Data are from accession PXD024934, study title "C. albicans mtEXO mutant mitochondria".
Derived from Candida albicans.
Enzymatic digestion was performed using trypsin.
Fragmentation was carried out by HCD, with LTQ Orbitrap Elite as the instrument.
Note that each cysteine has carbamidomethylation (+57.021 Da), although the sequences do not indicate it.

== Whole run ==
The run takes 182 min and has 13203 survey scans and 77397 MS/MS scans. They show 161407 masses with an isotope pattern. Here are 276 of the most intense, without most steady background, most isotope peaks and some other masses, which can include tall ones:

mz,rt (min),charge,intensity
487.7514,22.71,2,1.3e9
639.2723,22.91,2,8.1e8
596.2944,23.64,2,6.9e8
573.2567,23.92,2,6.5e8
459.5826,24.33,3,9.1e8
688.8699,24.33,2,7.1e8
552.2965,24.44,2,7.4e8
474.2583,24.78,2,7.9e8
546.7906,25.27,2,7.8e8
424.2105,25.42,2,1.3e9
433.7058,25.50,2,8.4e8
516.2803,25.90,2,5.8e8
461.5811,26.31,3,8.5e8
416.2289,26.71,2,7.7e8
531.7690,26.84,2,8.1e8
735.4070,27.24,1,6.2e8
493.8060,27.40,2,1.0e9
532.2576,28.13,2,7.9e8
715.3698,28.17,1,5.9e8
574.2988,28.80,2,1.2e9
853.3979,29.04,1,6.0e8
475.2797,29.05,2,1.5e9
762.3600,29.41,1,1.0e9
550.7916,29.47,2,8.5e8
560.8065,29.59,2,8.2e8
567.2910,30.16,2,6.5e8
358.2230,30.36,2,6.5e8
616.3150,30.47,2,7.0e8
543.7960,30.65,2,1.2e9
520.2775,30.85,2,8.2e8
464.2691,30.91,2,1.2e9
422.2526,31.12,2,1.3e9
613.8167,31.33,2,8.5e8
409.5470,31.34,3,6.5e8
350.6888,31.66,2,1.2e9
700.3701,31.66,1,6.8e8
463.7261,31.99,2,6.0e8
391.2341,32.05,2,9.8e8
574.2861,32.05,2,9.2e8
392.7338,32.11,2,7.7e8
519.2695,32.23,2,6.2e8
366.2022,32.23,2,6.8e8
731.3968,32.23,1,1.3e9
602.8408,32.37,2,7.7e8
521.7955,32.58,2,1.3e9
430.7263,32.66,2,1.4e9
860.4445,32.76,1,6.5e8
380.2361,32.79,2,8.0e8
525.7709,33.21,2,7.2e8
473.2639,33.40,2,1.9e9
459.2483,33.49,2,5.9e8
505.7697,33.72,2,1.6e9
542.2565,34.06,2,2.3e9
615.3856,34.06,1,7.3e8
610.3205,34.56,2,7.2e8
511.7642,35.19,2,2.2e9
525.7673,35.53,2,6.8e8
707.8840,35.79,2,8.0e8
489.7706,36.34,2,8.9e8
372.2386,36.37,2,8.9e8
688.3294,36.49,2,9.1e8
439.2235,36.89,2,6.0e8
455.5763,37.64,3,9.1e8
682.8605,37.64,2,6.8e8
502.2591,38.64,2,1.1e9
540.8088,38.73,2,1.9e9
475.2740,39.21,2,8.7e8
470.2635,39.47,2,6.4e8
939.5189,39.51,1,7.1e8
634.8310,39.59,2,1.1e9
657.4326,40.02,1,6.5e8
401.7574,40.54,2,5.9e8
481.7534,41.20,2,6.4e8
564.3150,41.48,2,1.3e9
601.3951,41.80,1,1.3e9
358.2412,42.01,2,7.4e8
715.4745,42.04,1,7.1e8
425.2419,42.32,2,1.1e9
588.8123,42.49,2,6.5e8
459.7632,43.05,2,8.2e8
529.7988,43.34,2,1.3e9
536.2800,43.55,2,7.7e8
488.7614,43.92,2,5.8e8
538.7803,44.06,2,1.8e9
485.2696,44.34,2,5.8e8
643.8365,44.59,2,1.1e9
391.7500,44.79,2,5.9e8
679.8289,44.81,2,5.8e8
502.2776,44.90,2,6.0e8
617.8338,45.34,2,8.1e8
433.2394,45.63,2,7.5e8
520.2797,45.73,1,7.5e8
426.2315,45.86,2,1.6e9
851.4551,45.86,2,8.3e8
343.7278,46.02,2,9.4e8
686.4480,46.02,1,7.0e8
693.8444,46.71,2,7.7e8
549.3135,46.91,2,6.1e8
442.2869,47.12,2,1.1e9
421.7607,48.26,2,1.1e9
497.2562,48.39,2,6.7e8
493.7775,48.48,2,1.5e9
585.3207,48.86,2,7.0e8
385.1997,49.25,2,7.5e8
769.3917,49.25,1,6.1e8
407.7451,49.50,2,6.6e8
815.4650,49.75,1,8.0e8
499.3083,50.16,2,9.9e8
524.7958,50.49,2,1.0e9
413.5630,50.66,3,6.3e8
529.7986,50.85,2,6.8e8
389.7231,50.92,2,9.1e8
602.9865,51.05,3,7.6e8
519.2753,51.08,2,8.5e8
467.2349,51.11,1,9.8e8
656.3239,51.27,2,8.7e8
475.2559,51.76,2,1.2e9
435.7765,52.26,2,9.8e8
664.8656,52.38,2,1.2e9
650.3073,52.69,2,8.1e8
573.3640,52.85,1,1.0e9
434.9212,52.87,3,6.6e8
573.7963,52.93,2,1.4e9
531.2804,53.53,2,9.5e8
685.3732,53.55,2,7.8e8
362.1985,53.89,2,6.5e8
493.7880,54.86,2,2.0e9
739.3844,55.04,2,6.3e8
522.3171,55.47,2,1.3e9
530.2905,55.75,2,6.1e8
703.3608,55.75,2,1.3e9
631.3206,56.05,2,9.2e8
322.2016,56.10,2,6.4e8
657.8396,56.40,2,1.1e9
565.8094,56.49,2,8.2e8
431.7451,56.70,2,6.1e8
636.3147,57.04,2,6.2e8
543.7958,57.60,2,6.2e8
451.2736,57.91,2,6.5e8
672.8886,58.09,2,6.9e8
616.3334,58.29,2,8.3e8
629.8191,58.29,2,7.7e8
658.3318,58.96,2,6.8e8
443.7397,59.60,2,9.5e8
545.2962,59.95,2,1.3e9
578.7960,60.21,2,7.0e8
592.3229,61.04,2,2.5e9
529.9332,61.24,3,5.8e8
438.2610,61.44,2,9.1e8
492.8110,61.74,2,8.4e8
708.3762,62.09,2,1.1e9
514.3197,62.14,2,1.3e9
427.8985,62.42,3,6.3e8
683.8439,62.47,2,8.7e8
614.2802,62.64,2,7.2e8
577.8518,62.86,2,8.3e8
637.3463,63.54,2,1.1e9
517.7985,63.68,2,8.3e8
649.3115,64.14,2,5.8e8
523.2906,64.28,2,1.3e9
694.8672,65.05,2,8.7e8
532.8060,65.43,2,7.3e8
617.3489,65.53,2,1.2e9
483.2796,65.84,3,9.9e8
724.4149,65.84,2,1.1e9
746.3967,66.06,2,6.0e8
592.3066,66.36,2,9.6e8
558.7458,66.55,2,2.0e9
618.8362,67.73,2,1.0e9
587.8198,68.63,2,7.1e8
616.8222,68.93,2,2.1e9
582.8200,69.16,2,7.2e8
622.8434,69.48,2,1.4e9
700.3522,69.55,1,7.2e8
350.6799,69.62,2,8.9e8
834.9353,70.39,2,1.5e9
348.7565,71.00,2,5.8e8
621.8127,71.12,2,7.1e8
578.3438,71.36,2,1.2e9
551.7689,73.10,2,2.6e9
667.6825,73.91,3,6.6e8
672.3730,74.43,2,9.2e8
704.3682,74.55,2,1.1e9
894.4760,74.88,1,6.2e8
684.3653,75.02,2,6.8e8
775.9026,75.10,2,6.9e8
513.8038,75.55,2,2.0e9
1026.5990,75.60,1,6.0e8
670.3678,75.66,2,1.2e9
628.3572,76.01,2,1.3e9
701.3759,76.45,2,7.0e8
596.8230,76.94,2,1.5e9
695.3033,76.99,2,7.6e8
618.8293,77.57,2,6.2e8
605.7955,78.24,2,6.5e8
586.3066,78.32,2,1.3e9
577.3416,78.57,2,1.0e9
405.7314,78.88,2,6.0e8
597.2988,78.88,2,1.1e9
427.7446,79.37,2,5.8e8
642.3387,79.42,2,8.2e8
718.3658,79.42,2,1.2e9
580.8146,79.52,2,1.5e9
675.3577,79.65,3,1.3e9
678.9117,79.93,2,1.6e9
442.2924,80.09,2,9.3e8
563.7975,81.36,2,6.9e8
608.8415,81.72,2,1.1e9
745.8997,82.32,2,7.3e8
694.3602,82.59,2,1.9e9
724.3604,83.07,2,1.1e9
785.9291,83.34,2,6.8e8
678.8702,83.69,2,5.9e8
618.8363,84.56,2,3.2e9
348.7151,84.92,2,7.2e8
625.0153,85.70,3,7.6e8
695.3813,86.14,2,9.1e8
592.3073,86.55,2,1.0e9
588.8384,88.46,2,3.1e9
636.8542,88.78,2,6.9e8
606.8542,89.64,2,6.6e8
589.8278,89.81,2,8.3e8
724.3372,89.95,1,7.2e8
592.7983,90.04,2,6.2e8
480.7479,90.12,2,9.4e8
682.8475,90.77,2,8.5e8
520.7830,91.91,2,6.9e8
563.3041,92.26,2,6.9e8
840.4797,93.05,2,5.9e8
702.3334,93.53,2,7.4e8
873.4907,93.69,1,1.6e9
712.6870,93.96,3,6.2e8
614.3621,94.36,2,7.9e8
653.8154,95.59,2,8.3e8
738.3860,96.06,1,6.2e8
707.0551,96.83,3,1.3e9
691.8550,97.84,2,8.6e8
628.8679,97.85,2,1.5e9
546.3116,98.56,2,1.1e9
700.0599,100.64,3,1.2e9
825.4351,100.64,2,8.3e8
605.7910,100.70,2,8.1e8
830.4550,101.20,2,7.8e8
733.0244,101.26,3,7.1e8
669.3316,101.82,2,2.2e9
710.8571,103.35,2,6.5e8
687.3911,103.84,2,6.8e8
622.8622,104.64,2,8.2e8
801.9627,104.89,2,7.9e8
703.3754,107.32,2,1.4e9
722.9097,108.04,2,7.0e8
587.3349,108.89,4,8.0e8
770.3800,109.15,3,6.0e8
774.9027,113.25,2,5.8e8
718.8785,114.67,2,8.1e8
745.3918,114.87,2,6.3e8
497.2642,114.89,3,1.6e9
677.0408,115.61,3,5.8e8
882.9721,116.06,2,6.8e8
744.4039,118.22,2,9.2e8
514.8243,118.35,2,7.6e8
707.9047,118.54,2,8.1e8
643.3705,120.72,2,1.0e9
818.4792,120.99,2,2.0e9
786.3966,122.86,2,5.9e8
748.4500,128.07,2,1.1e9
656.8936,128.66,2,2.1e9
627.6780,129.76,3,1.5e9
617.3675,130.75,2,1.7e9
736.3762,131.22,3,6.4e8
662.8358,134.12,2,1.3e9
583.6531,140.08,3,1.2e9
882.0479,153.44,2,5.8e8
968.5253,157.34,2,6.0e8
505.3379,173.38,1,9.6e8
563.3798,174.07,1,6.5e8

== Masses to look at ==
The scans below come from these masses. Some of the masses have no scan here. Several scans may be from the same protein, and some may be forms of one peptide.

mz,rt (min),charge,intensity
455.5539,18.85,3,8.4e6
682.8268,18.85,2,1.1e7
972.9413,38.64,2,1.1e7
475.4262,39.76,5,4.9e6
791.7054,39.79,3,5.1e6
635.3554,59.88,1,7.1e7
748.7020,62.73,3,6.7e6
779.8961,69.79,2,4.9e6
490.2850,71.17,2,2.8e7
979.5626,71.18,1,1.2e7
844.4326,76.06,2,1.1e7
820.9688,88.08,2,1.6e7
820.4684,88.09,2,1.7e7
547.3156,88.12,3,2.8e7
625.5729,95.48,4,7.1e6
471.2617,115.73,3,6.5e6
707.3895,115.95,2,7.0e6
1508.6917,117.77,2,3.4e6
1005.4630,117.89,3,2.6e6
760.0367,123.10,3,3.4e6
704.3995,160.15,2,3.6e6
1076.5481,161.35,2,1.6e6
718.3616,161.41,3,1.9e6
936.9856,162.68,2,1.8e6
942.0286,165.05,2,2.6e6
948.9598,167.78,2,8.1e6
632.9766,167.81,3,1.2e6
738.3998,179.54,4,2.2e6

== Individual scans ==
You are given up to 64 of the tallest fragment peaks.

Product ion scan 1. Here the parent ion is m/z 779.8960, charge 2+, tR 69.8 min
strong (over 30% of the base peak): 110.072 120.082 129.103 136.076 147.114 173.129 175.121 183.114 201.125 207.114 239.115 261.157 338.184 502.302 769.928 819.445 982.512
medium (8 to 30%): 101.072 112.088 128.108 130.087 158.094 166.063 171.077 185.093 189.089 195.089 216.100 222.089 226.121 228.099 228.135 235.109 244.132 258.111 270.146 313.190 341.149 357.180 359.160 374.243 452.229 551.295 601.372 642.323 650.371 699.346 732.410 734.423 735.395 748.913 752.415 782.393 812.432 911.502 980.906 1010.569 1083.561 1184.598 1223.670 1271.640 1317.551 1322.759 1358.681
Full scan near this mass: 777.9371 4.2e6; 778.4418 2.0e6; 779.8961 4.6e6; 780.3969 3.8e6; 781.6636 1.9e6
Suggested sequence: VTSSTTYSMVGALNK
Est. probability: 99%
Protein: GDP-mannose transporter (VRG4, Q5A477)
Annotated peaks: 136.076 (Y immonium) | 173.129 (a2) | 129.103 (y1-H2O) | 502.302 (y5) | 201.125 (b2) | 261.157 (y2) | 819.445 (y8) | 183.114 (b2-H2O) | 147.114 (y1) | 982.512 (y9) | 601.372 (y6) | 270.146 (b3-H2O) | 1083.561 (y10) | 130.087 (y1-NH3) | 1358.681 (y13) | 374.243 (y3) | 732.410 (y7) | 228.135 (internal VGA) | 244.132 (y2-NH3) | 1184.598 (y11) | 357.180 (b4-H2O) | 1271.640 (y12)

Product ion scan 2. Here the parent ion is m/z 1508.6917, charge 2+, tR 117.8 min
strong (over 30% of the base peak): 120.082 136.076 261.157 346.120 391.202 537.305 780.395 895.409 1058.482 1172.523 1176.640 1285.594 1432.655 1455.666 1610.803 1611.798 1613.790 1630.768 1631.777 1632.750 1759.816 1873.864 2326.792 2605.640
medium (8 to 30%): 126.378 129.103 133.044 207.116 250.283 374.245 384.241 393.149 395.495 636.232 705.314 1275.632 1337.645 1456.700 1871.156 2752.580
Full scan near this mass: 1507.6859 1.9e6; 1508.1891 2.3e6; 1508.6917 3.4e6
Suggested sequence: YAVGYCGQEIDQPTFINYDNEYLNK as its M+2 isotope
Est. probability: 98%
Protein: Inner nuclear membrane protein SRC1 (CAALFM_C602930WA, A0A1D8PQ22)
Annotated peaks: 1631.777 (y13 iso1) | 1172.523 (y9) | 136.076 (Y immonium) | 1630.768 (y13) | 261.157 (y2) | 346.120 (internal CGQ) | 1873.864 (y15) | 895.409 (y7) | 537.305 (y4) | 780.395 (y6) | 1285.594 (y10) | 1058.482 (y8) | 391.202 (b4) | 1432.655 (y11) | 120.082 (F immonium) | 374.245 (y3) | 133.044 (C(cam) immonium) | 207.116 (a2) | 129.103 (y1-H2O)

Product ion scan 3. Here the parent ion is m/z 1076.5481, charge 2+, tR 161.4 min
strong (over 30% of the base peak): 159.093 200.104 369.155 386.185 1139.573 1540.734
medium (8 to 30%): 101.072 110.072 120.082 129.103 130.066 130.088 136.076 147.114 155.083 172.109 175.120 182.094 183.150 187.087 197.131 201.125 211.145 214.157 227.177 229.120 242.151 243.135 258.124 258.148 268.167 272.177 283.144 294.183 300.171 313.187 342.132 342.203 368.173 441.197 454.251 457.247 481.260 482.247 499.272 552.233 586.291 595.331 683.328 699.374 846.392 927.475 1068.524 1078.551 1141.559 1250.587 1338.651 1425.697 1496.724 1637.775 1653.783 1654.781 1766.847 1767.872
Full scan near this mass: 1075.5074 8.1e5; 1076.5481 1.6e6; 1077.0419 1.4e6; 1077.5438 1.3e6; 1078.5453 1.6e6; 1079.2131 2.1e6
Suggested sequence: QAWLIDSAQPDEVLEYFK
Est. probability: 90%
Protein: hydroxyacylglutathione hydrolase (GLO2, A0A1D8PID4)
Annotated peaks: 159.093 (W immonium) | 386.185 (b3) | 1139.573 (y9) | 200.104 (b2) | 369.155 (b3-NH3) | 1540.734 (y13) | 499.272 (b4) | 482.247 (b4-NH3) | 120.082 (F immonium) | 136.076 (Y immonium) | 699.374 (y5) | 172.109 (a2) | 441.197 (internal PDEV) | 294.183 (y2) | 147.114 (y1) | 101.072 (a1) | 129.103 (y1-H2O) | 342.132 (internal PDE) | 182.094 (b2-H2O) | 683.328 (internal PDEVLE) | 457.247 (y3) | 272.177 (internal WL-CO) | 300.171 (internal WL) | 586.291 (y4) | 229.120 (internal ID) | 243.135 (internal LE) | 1425.697 (y12) | 595.331 (b5-NH3) | 368.173 (b3-H2O) | 258.124 (internal AW) | 342.203 (internal LID) | 481.260 (b4-H2O) | 201.125 (internal ID-CO) | 227.177 (internal LI) | 130.088 (y1-NH3)

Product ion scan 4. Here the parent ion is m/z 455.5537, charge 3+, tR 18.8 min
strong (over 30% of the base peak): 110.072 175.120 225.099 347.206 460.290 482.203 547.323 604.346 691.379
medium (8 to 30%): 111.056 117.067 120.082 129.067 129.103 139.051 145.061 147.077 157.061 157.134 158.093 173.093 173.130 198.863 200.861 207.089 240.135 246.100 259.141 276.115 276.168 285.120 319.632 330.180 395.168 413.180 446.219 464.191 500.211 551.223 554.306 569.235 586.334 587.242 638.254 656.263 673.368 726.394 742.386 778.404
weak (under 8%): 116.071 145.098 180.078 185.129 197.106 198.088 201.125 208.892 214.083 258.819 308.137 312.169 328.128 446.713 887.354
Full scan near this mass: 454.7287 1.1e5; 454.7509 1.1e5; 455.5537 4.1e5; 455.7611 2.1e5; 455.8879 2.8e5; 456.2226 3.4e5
Suggested sequence: HSTSSSSSGSLATR
Est. probability: 99%
Protein: GDP-mannose transporter (VRG4, Q5A477)
Annotated peaks: 347.206 (y3) | 604.346 (y6) | 110.072 (H immonium) | 460.290 (y4) | 691.379 (y7) | 225.099 (b2) | 175.120 (y1) | 547.323 (y5) | 482.203 (b5-H2O) | 569.235 (b6-H2O) | 276.168 (y2) | 500.211 (b5) | 413.180 (b4) | 173.130 (internal SL-CO) | 395.168 (b4-H2O) | 656.263 (b7-H2O) | 259.141 (y2-NH3) | 207.089 (b2-H2O) | 778.404 (y8) | 158.093 (y1-NH3) | 586.334 (y6-H2O) | 330.180 (y3-NH3) | 673.368 (y7-H2O) | 173.093 (internal AT) | 145.061 (internal SG) | 157.134 (internal LA-CO) | 587.242 (b6) | 117.067 (internal SG-CO) | 285.120 (b6-H2O 2+) | 185.129 (internal LA) | 198.088 (b4-H2O 2+) | 145.098 (internal AT-CO) | 201.125 (internal SL) | 887.354 (b10-H2O) | 308.137 (b3-H2O) | 197.106 (a2)

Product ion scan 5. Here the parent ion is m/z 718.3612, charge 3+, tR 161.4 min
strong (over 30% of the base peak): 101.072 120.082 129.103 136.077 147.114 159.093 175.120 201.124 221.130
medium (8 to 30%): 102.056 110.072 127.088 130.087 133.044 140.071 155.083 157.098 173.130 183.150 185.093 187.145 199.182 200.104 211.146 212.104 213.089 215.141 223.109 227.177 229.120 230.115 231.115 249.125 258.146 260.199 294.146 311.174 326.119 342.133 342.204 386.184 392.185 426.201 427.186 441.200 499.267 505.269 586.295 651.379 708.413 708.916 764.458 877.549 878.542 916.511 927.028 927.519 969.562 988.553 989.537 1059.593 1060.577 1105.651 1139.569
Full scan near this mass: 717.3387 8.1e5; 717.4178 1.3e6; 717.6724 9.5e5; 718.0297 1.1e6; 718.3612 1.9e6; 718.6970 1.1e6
Suggested sequence: QAWLIDSAQPDEVLEYFK as its M+1 isotope
Est. probability: 50%
Protein: hydroxyacylglutathione hydrolase (GLO2, A0A1D8PID4), if the peptide is right
Annotated peaks: 120.082 (F immonium) | 136.077 (Y immonium) | 147.114 (y1) | 101.072 (a1) | 129.103 (y1-H2O) | 159.093 (W immonium) | 130.087 (y1-NH3) | 1139.569 (y9) | 342.204 (internal LID) | 102.056 (E immonium) | 505.269 (internal VLEY) | 499.267 (b4) | 586.295 (y4) | 441.200 (internal PDEV) | 342.133 (internal PDE) | 386.184 (b3) | 200.104 (b2)

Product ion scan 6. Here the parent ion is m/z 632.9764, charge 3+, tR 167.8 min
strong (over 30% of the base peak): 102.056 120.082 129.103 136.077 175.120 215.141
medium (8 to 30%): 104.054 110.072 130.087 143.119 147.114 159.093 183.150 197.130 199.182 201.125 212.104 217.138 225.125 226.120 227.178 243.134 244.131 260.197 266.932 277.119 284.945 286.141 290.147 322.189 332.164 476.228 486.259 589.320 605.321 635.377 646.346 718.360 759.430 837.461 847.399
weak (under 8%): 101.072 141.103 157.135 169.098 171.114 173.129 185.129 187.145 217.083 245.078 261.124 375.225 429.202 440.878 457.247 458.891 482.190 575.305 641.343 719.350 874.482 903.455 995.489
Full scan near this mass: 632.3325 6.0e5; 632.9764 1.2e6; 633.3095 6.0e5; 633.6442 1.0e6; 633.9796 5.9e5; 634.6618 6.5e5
Suggested sequence: APYITIDEFEELWDR
Est. probability: 99%
Protein: Inner nuclear membrane protein SRC1 (CAALFM_C602930WA, A0A1D8PQ22)
Annotated peaks: 120.082 (F immonium) | 136.077 (Y immonium) | 102.056 (E immonium) | 175.120 (y1) | 476.228 (y3) | 159.093 (W immonium) | 718.360 (y5) | 847.399 (y6) | 589.320 (y4) | 290.147 (y2) | 332.164 (b3) | 169.098 (b2) | 141.103 (a2) | 903.455 (b8)

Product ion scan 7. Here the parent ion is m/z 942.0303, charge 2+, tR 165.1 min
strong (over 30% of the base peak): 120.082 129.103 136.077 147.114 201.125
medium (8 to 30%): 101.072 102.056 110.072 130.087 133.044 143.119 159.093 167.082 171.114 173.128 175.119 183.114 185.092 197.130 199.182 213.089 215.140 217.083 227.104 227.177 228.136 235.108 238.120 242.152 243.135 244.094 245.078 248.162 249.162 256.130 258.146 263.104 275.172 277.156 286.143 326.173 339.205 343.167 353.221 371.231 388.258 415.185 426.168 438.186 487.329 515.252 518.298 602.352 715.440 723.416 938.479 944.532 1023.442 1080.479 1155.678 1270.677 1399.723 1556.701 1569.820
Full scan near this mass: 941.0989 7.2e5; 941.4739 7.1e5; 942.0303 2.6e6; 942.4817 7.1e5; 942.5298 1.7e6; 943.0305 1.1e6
Suggested sequence: ISIGLEDPTELLDVLQK
Est. probability: 99%
Protein: cystathionine gamma-synthase (STR2, A0A1D8PD47)
Annotated peaks: 129.103 (y1-H2O) | 147.114 (y1) | 201.125 (b2) | 1155.678 (y10) | 258.146 (y2-NH3) | 173.128 (a2) | 101.072 (Q immonium) | 371.231 (b4) | 1270.677 (y11) | 1399.723 (y12) | 130.087 (y1-NH3) | 487.329 (y4) | 602.352 (y5) | 102.056 (E immonium) | 353.221 (b4-H2O) | 275.172 (y2) | 1569.820 (y14) | 415.185 (internal GLED) | 715.440 (y6) | 388.258 (y3) | 183.114 (b2-H2O)

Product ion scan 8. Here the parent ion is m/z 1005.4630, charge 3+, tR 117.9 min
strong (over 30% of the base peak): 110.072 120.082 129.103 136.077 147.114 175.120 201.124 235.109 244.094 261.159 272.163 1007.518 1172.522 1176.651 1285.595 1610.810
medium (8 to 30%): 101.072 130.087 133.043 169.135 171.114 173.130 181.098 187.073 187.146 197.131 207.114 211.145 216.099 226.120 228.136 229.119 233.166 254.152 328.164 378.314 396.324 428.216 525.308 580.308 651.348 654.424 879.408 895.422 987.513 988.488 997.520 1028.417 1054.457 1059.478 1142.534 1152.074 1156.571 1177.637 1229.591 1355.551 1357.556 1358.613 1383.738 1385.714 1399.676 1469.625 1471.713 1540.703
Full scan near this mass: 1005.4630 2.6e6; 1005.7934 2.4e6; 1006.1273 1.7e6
Suggested sequence: YAVGYCGQEIDQPTFINYDNEYLNK
Est. probability: 90%
Protein: Inner nuclear membrane protein SRC1 (CAALFM_C602930WA, A0A1D8PQ22)
Annotated peaks: 136.077 (Y immonium) | 120.082 (F immonium) | 129.103 (y1-H2O) | 147.114 (y1) | 235.109 (b2) | 261.159 (y2) | 1172.522 (y9) | 1285.595 (y10) | 101.072 (Q immonium) | 130.087 (y1-NH3) | 895.422 (y7) | 207.114 (a2) | 133.043 (C(cam) immonium) | 228.136 (internal AVG) | 1142.534 (y19-NH3 2+) | 1028.417 (b9) | 428.216 (internal GQEI)

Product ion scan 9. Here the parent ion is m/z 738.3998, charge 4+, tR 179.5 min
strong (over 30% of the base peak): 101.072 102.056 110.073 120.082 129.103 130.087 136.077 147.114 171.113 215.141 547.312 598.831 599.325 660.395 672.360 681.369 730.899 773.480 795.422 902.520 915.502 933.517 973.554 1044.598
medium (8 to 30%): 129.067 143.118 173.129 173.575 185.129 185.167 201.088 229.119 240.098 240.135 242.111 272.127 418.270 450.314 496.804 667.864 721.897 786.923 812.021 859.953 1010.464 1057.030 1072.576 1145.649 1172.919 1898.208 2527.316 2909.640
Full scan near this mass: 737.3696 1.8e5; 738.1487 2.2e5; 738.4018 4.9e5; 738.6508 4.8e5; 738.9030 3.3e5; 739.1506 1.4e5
Suggested sequence: unassigned

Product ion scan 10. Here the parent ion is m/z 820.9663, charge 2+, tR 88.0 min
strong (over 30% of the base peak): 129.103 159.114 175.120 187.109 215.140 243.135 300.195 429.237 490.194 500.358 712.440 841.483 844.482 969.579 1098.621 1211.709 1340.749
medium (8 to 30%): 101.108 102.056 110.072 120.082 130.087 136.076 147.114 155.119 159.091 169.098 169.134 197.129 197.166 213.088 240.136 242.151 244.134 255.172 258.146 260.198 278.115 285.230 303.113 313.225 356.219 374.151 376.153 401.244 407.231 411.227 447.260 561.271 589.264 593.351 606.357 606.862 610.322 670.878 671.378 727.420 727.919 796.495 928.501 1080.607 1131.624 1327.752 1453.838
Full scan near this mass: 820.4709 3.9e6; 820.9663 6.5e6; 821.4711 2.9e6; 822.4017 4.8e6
Suggested sequence: SVIELEKEPDIIVR as its M+1 isotope
Est. probability: 90%
Protein: Inner nuclear membrane protein SRC1 (CAALFM_C602930WA, A0A1D8PQ22)
Annotated peaks: 712.440 (y6) | 187.109 (b2) | 969.579 (y8) | 243.135 (internal IE) | 1098.621 (y9) | 159.114 (a2) | 429.237 (b4) | 841.483 (y7) | 500.358 (y4) | 300.195 (b3) | 175.120 (y1) | 1211.709 (y10) | 1340.749 (y11) | 215.140 (internal IE-CO) | 727.919 (y12 2+ iso1) | 411.227 (b4-H2O) | 727.420 (y12 2+) | 240.136 (internal EK-H2O) | 213.088 (internal PD) | 671.378 (y11 2+ iso1) | 928.501 (b8) | 670.878 (y11 2+) | 356.219 (internal IEL) | 606.862 (y10 2+ iso1) | 606.357 (y10 2+) | 169.098 (b2-H2O) | 102.056 (E immonium) | 401.244 (a4) | 101.108 (K immonium) | 1453.838 (y12) | 258.146 (internal EK) | 1080.607 (y9-H2O)

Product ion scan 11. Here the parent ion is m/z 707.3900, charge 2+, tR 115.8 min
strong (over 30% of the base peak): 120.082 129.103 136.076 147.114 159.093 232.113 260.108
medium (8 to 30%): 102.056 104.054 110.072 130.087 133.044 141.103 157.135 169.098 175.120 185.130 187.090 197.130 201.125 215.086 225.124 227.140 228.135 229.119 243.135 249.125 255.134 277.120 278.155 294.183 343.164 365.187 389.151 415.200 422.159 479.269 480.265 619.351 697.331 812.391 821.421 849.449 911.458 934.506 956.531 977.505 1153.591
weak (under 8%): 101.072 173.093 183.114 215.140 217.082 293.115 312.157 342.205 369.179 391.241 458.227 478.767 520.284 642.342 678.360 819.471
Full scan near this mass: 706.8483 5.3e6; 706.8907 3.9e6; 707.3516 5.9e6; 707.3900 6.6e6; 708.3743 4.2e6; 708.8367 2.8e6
Suggested sequence: LNDLHDLLLSMK as its M+2 isotope
Est. probability: 99%
Protein: Inner nuclear membrane protein SRC1 (CAALFM_C602930WA, A0A1D8PQ22)
Annotated peaks: 147.114 (y1) | 129.103 (y1-H2O) | 110.072 (H immonium) | 130.087 (y1-NH3) | 343.164 (b3) | 278.155 (y2) | 104.054 (M immonium) | 365.187 (y3) | 821.421 (b7) | 479.269 (y8 2+ iso1) | 228.135 (b2) | 956.531 (y8) | 934.506 (b8) | 342.205 (internal DLL) | 478.767 (y8 2+) | 819.471 (y7)

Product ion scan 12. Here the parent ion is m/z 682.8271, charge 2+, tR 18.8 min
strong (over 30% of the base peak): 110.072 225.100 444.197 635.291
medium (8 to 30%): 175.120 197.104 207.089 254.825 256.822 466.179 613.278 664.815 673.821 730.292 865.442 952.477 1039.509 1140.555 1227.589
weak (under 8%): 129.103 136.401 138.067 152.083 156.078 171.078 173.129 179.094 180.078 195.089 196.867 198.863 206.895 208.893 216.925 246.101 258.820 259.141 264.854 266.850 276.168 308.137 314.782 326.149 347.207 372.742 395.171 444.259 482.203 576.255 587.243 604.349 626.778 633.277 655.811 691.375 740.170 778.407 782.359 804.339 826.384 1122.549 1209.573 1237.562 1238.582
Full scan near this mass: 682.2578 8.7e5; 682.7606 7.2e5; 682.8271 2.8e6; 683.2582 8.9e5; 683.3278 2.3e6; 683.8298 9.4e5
Same neutral mass as scan 4, in a different charge state and at about the same time. The peaks in common include scan 4's b2, b6, y1, y2, y3, y6, y7 and y8.
Suggested sequence: HSTSSSSSGSLATR
Est. probability: 99%
Protein: GDP-mannose transporter (VRG4, Q5A477)
Annotated peaks: 110.072 (H immonium) | 225.100 (b2) | 1227.589 (y13) | 1140.555 (y12) | 673.821 (parent-H2O 2+) | 207.089 (b2-H2O) | 1039.509 (y11) | 865.442 (y9) | 952.477 (y10) | 175.120 (y1) | 197.104 (a2) | 1122.549 (y12-H2O) | 778.407 (y8) | 1209.573 (y13-H2O) | 587.243 (b6) | 691.375 (y7) | 308.137 (b3-H2O) | 326.149 (b3) | 276.168 (y2) | 604.349 (y6) | 395.171 (b4-H2O) | 482.203 (b5-H2O) | 347.207 (y3) | 259.141 (y2-NH3)

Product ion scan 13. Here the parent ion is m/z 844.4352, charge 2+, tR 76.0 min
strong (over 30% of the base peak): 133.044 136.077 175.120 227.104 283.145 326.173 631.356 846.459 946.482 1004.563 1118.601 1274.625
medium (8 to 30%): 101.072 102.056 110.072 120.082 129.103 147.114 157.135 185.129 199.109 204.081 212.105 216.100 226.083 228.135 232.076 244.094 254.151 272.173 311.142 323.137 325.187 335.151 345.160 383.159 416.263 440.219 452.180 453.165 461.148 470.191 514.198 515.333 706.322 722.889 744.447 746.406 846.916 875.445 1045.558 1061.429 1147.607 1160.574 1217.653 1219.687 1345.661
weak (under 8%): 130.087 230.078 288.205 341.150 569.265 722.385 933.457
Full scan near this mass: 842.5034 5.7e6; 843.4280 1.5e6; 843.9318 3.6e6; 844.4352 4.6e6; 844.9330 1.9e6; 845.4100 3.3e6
Suggested sequence: ENPEVNPYIGASQLR as its M+1 isotope
Est. probability: 99%
Protein: Inner nuclear membrane protein SRC1 (CAALFM_C602930WA, A0A1D8PQ22)
Annotated peaks: 1004.563 (y9) | 1118.601 (y10) | 631.356 (y6) | 136.077 (Y immonium) | 175.120 (y1) | 326.173 (internal PEV) | 440.219 (internal NPEV) | 244.094 (b2) | 452.180 (b4-H2O) | 226.083 (b2-H2O) | 470.191 (b4) | 744.447 (y7) | 416.263 (y3) | 323.137 (b3-H2O) | 453.165 (b4-NH3) | 722.889 (y13 2+ iso1) | 102.056 (a1) | 101.072 (Q immonium) | 216.100 (a2) | 341.150 (b3) | 569.265 (b5) | 288.205 (y2) | 722.385 (y13 2+)

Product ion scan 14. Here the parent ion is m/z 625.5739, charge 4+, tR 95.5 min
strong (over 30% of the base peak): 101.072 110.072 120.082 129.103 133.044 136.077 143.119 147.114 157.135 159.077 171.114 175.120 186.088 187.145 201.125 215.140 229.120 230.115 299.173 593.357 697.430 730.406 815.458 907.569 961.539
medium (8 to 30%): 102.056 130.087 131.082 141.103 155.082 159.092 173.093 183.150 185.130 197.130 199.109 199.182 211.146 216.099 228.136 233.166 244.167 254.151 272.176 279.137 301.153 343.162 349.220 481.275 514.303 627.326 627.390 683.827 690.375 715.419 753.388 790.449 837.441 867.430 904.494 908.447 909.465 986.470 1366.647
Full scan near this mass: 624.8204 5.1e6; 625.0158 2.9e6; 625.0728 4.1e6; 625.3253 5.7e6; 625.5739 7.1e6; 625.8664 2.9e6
Suggested sequence: LGQLLDTNFKPECINCPLHAR as its M+3 isotope
Est. probability: 90%
Protein: Inner nuclear membrane protein SRC1 (CAALFM_C602930WA, A0A1D8PQ22)
Annotated peaks: 120.082 (F immonium) | 101.072 (Q immonium) | 143.119 (a2) | 299.173 (b3) | 593.357 (y5) | 171.114 (b2) | 175.120 (y1) | 110.072 (H immonium) | 133.044 (C(cam) immonium) | 1366.647 (y11) | 867.430 (y7) | 753.388 (y6) | 683.827 (y11 2+) | 986.470 (y16 2+) | 102.056 (E immonium)

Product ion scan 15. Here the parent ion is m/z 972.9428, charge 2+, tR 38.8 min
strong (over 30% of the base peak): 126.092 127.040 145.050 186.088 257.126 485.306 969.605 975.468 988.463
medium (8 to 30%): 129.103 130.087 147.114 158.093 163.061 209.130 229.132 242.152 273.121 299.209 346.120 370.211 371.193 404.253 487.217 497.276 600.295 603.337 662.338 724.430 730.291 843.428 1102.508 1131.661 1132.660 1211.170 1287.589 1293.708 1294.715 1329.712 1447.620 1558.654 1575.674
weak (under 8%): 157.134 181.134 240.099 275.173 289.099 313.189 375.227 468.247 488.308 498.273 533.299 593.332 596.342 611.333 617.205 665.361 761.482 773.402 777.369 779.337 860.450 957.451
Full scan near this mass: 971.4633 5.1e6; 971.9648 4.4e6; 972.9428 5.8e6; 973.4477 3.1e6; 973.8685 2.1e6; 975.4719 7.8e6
Suggested sequence: NAAIQCGQNPNDEESGIK
Est. probability: 99%
Protein: Inner nuclear membrane protein SRC1 (CAALFM_C602930WA, A0A1D8PQ22)
Annotated peaks: 257.126 (b3) | 186.088 (b2) | 988.463 (y9) | 129.103 (y1-H2O) | 1447.620 (y13) | 229.132 (a3) | 1287.589 (y12) | 370.211 (b4) | 299.209 (y3-H2O) | 1102.508 (y10) | 147.114 (y1) | 1558.654 (y14-NH3) | 404.253 (y4) | 662.338 (y6) | 1575.674 (y14) | 158.093 (a2) | 130.087 (y1-NH3) | 346.120 (internal QCG) | 242.152 (internal IQ) | 533.299 (y5) | 240.099 (b3-NH3) | 498.273 (b5) | 777.369 (y7) | 779.337 (y14-H2O 2+) | 313.189 (internal AIQ) | 289.099 (internal QC)

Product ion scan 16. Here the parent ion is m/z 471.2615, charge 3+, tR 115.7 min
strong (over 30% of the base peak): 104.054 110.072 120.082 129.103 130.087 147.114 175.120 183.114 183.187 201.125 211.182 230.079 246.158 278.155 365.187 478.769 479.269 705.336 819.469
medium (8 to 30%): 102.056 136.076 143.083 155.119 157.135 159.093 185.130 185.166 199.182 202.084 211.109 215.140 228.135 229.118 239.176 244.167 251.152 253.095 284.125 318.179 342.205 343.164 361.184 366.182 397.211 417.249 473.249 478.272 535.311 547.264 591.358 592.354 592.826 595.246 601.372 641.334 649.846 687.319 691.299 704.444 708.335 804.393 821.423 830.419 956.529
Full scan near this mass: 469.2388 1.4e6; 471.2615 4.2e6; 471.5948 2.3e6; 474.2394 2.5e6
Suggested sequence: LNDLHDLLLSMK
Est. probability: 99%
Protein: Inner nuclear membrane protein SRC1 (CAALFM_C602930WA, A0A1D8PQ22)
Annotated peaks: 110.072 (H immonium) | 147.114 (y1) | 129.103 (y1-H2O) | 130.087 (y1-NH3) | 365.187 (y3) | 230.079 (internal ND) | 479.269 (y8 2+ iso1) | 478.769 (y8 2+) | 183.114 (internal LS-H2O) | 104.054 (M immonium) | 201.125 (internal LS) | 819.469 (y7) | 278.155 (y2) | 708.335 (b6) | 366.182 (internal DLH) | 478.272 (y4) | 253.095 (internal HD) | 956.529 (y8) | 821.423 (b7) | 649.846 (y11 2+) | 229.118 (internal DL) | 591.358 (y5) | 343.164 (b3) | 251.152 (internal LH) | 228.135 (b2) | 804.393 (b7-NH3) | 641.334 (y11-NH3 2+) | 704.444 (y6) | 535.311 (y9 2+) | 202.084 (internal ND-CO) | 592.826 (y10 2+) | 211.109 (b2-NH3) | 342.205 (internal DLL)

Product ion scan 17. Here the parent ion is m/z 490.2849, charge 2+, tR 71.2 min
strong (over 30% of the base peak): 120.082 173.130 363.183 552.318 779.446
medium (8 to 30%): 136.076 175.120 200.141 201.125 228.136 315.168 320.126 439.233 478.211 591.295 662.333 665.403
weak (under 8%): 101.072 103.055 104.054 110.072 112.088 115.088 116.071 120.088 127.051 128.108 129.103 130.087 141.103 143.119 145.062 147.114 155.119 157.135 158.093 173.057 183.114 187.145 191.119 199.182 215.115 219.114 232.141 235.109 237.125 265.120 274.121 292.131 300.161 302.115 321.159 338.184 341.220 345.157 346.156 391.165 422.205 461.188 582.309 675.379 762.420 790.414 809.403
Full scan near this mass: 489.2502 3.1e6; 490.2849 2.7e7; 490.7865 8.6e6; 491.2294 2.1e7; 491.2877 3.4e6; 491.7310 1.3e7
Suggested sequence: SLNIITYR
Est. probability: 99%
Protein: GDP-mannose transporter (VRG4, Q5A477)
Annotated peaks: 173.130 (a2) | 779.446 (y6) | 552.318 (y4) | 175.120 (y1) | 201.125 (b2) | 200.141 (internal LN-CO) | 439.233 (y3) | 665.403 (y5) | 315.168 (b3) | 228.136 (internal LN) | 136.076 (Y immonium) | 158.093 (y1-NH3) | 762.420 (y6-NH3) | 321.159 (y2-NH3) | 338.184 (y2) | 183.114 (b2-H2O) | 422.205 (y3-NH3) | 237.125 (internal TY-CO) | 265.120 (internal TY) | 112.088 (R-NH3 immonium) | 341.220 (internal LNI)
Likely co-fragmented peptide: GDFAIDMGR [z=2] - 173.057 (b2) | 232.141 (y2) | 320.126 (b3) | 363.183 (y3) | 391.165 (b4) | 478.211 (y4) | 591.295 (y5) | 662.333 (y6) | 809.403 (y7)

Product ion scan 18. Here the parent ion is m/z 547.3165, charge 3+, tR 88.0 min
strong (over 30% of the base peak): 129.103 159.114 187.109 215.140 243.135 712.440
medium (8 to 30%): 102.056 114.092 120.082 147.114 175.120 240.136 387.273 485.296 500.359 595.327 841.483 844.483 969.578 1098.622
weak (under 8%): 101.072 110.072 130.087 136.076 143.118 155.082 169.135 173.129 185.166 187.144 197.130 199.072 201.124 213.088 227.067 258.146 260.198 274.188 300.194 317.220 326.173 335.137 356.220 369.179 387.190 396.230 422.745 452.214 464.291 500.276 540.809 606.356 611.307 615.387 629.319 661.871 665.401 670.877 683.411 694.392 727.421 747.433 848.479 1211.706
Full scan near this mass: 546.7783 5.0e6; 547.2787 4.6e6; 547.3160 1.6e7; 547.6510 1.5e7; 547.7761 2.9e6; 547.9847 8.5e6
Suggested sequence: SVIELEKEPDIIVR
Est. probability: 99%
Protein: Inner nuclear membrane protein SRC1 (CAALFM_C602930WA, A0A1D8PQ22)
Annotated peaks: 159.114 (a2) | 712.440 (y6) | 243.135 (internal IE) | 215.140 (internal IE-CO) | 187.109 (b2) | 841.483 (y7) | 500.359 (y4) | 240.136 (internal EK-H2O) | 175.120 (y1) | 969.578 (y8) | 102.056 (E immonium) | 387.273 (y3) | 1098.622 (y9) | 485.296 (y8 2+) | 661.871 (y11-H2O 2+) | 670.877 (y11 2+) | 500.276 (internal ELEK) | 727.421 (y12 2+) | 615.387 (y5) | 606.356 (y10 2+) | 258.146 (internal EK) | 274.188 (y2) | 213.088 (internal PD) | 356.220 (internal IEL) | 369.179 (internal EKE-H2O) | 326.173 (internal PDI) | 387.190 (internal EKE) | 1211.706 (y10) | 540.809 (y9-H2O 2+) | 300.194 (b3)

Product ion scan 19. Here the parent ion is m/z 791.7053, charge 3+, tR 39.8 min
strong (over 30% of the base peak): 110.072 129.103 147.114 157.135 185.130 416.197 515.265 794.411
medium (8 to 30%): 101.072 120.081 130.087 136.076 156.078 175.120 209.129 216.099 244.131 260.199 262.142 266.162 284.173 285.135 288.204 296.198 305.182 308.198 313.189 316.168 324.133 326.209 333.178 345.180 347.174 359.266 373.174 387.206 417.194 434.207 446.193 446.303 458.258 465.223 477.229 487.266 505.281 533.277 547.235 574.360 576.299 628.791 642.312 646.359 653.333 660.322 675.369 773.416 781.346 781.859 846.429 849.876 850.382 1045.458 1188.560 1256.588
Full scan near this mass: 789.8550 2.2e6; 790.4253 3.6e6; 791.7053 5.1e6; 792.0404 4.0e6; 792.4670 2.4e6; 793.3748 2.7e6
Suggested sequence: AIVNTHHHYDHSDGNPFFHK
Est. probability: 90%
Protein: hydroxyacylglutathione hydrolase (GLO2, A0A1D8PID4)
Annotated peaks: 110.072 (H immonium) | 157.135 (a2) | 129.103 (y1-H2O) | 147.114 (y1) | 185.130 (b2) | 416.197 (internal GNPF) | 387.206 (b7 2+) | 284.173 (y2) | 850.382 (b15 2+ iso1) | 773.416 (b7) | 120.081 (F immonium) | 849.876 (b15 2+) | 130.087 (y1-NH3) | 675.369 (y5) | 266.162 (y2-H2O) | 136.076 (Y immonium) | 846.429 (y7) | 1188.560 (b10)

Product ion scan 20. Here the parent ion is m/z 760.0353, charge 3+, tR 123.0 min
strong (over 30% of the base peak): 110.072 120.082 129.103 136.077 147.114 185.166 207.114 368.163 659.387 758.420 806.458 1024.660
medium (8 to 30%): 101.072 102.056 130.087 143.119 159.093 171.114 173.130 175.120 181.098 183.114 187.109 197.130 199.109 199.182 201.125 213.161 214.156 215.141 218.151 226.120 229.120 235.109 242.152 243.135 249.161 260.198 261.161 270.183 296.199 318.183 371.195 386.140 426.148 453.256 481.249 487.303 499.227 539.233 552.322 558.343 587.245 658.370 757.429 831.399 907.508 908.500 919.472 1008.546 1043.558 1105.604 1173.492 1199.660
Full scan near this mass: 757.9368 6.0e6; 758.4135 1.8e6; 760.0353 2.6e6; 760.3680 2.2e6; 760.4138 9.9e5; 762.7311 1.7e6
Suggested sequence: (ac)-MDHLKEDFDPTTFTAAQLR
Est. probability: 99%
Protein: Inner nuclear membrane protein SRC1 (CAALFM_C602930WA, A0A1D8PQ22)
Annotated peaks: 120.082 (F immonium) | 110.072 (H immonium) | 659.387 (y6) | 806.458 (y7) | 175.120 (y1) | 907.508 (y8) | 558.343 (y5) | 426.148 (b3) | 102.056 (E immonium) | 1105.604 (y10) | 101.072 (Q immonium) | 487.303 (y4) | 1173.492 (b9) | 587.245 (b9 2+) | 539.233 (b4) | 1008.546 (y9)

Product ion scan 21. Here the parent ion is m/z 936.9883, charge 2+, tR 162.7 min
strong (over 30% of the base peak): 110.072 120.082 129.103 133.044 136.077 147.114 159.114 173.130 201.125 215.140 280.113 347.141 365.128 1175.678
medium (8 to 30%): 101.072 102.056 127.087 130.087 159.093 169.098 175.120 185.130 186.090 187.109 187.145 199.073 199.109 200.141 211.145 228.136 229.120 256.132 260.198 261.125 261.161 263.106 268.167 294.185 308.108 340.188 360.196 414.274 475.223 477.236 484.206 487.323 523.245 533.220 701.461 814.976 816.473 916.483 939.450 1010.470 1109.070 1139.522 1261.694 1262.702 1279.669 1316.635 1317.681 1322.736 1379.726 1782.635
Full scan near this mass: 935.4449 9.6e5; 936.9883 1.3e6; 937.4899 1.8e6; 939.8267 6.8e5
Suggested sequence: SVCFGFPYVDTLNILK
Est. probability: 99%
Protein: cystathionine gamma-synthase (STR2, A0A1D8PD47)
Annotated peaks: 120.082 (F immonium) | 1175.678 (y10) | 133.044 (C(cam) immonium) | 136.077 (Y immonium) | 365.128 (internal CFG) | 147.114 (y1) | 159.114 (a2) | 129.103 (y1-H2O) | 347.141 (b3) | 533.220 (b5-H2O) | 130.087 (y1-NH3) | 475.223 (internal PYVD) | 701.461 (y6) | 260.198 (y2) | 487.323 (y4) | 187.109 (b2) | 1322.736 (y11) | 169.098 (b2-H2O) | 360.196 (internal PYV)

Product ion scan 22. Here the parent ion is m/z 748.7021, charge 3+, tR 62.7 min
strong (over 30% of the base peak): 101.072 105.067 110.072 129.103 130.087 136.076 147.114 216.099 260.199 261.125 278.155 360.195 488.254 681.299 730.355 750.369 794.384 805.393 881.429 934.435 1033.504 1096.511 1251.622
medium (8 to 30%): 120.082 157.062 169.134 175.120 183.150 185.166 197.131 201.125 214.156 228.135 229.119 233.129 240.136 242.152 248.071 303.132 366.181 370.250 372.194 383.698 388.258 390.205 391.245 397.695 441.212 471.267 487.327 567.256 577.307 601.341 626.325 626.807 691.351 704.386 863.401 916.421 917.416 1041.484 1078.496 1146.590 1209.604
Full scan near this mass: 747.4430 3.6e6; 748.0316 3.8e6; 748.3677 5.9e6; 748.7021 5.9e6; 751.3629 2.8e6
Suggested sequence: VEHNSNISSQIVENNGEIMK as its M+2 isotope
Est. probability: 99%
Protein: Inner nuclear membrane protein SRC1 (CAALFM_C602930WA, A0A1D8PQ22)
Annotated peaks: 1033.504 (y9) | 129.103 (y1-H2O) | 934.435 (y8) | 147.114 (y1) | 794.384 (b7) | 681.299 (b6) | 805.393 (y7) | 1096.511 (b10) | 101.072 (Q immonium) | 110.072 (H immonium) | 216.099 (internal SQ) | 130.087 (y1-NH3) | 261.125 (y2-NH3) | 278.155 (y2) | 201.125 (a2) | 1146.590 (y10) | 1078.496 (b10-H2O) | 441.212 (b8 2+) | 229.119 (b2) | 691.351 (y6) | 577.307 (y5) | 228.135 (internal NI) | 863.401 (b8-H2O) | 567.256 (b5) | 366.181 (b3) | 214.156 (internal QI-CO) | 242.152 (internal QI) | 917.416 (y8-NH3) | 303.132 (internal SSQ) | 916.421 (y8-H2O) | 1209.604 (b11) | 397.695 (b7 2+)

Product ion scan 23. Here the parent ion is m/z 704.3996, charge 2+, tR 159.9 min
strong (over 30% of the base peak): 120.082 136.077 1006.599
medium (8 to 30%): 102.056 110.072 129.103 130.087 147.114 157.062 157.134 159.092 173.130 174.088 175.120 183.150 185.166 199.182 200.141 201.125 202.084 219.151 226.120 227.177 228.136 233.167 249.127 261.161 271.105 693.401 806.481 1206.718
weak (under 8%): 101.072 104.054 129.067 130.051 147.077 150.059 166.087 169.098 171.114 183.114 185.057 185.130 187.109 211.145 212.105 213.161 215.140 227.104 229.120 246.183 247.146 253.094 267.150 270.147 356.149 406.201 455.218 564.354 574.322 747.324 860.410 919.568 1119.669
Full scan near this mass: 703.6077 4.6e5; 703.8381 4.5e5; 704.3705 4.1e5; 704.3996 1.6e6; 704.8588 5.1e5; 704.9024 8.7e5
Suggested sequence: NSSLSLLEYLIR
Est. probability: 99%
Protein: Ran-specific GTPase-activating protein 30 (CAALFM_C113650CA, Q5AKX4)
Annotated peaks: 1006.599 (y8) | 136.077 (Y immonium) | 175.120 (y1) | 202.084 (b2) | 806.481 (y6) | 271.105 (b3-H2O) | 693.401 (y5) | 102.056 (E immonium) | 1206.718 (y10) | 174.088 (a2) | 919.568 (y7) | 564.354 (y4) | 185.057 (b2-NH3) | 406.201 (internal LEY)

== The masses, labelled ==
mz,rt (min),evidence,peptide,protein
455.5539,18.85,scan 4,HSTSSSSSGSLATR,VRG4
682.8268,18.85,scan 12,HSTSSSSSGSLATR,VRG4
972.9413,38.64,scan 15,NAAIQCGQNPNDEESGIK,Inner nuclear membrane protein SRC1 (A0A1D8PQ22)
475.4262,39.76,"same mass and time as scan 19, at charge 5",AIVNTHHHYDHSDGNPFFHK,GLO2
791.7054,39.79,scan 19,AIVNTHHHYDHSDGNPFFHK,GLO2
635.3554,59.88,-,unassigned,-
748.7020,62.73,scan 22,VEHNSNISSQIVENNGEIMK as its M+2 isotope,Inner nuclear membrane protein SRC1 (A0A1D8PQ22)
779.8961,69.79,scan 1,VTSSTTYSMVGALNK,VRG4
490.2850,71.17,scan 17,SLNIITYR,VRG4
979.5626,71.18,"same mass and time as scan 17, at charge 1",SLNIITYR,VRG4
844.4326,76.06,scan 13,ENPEVNPYIGASQLR as its M+1 isotope,Inner nuclear membrane protein SRC1 (A0A1D8PQ22)
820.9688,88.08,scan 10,SVIELEKEPDIIVR as its M+1 isotope,Inner nuclear membrane protein SRC1 (A0A1D8PQ22)
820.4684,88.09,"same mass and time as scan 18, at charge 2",SVIELEKEPDIIVR,Inner nuclear membrane protein SRC1 (A0A1D8PQ22)
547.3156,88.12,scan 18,SVIELEKEPDIIVR,Inner nuclear membrane protein SRC1 (A0A1D8PQ22)
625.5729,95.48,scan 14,LGQLLDTNFKPECINCPLHAR as its M+3 isotope,Inner nuclear membrane protein SRC1 (A0A1D8PQ22)
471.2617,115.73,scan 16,LNDLHDLLLSMK,Inner nuclear membrane protein SRC1 (A0A1D8PQ22)
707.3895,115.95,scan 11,LNDLHDLLLSMK as its M+2 isotope,Inner nuclear membrane protein SRC1 (A0A1D8PQ22)
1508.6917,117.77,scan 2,YAVGYCGQEIDQPTFINYDNEYLNK as its M+2 isotope,Inner nuclear membrane protein SRC1 (A0A1D8PQ22)
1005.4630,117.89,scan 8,YAVGYCGQEIDQPTFINYDNEYLNK,Inner nuclear membrane protein SRC1 (A0A1D8PQ22)
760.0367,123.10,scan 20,(ac)-MDHLKEDFDPTTFTAAQLR,Inner nuclear membrane protein SRC1 (A0A1D8PQ22)
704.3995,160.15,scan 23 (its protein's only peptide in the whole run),NSSLSLLEYLIR,Ran-specific GTPase-activating protein 30 (Q5AKX4) (rests on one peptide)
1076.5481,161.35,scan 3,QAWLIDSAQPDEVLEYFK,GLO2
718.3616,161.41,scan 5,QAWLIDSAQPDEVLEYFK as its M+1 isotope (uncertain),"GLO2, if the peptide is right"
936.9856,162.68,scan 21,SVCFGFPYVDTLNILK,STR2
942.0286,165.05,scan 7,ISIGLEDPTELLDVLQK,STR2
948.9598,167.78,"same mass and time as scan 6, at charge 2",APYITIDEFEELWDR,Inner nuclear membrane protein SRC1 (A0A1D8PQ22)
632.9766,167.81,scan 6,APYITIDEFEELWDR,Inner nuclear membrane protein SRC1 (A0A1D8PQ22)
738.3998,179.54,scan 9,unassigned,-

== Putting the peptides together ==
- Scans 1, 4, 12 and 17: 3 peptides of GDP-mannose transporter (VRG4, Q5A477). These scans cover residues 38-51, 106-113 and 305-319 of its 371 residues.
- Scans 2, 6, 8, 10, 11, 13, 14, 15, 16, 18, 20 and 22: 9 peptides of Inner nuclear membrane protein SRC1 (CAALFM_C602930WA, A0A1D8PQ22). These scans cover residues 1-19, 604-649, 704-762, 868-882 and 906-925 of its 932 residues.
- Scans 3 and 19: 2 peptides of hydroxyacylglutathione hydrolase (GLO2, A0A1D8PID4). These scans cover residues 40-57 and 67-86 of its 268 residues. Scan 5 may belong here too.
- Scans 7 and 21: 2 peptides of cystathionine gamma-synthase (STR2, A0A1D8PD47). These scans cover residues 305-320 and 573-589 of its 595 residues.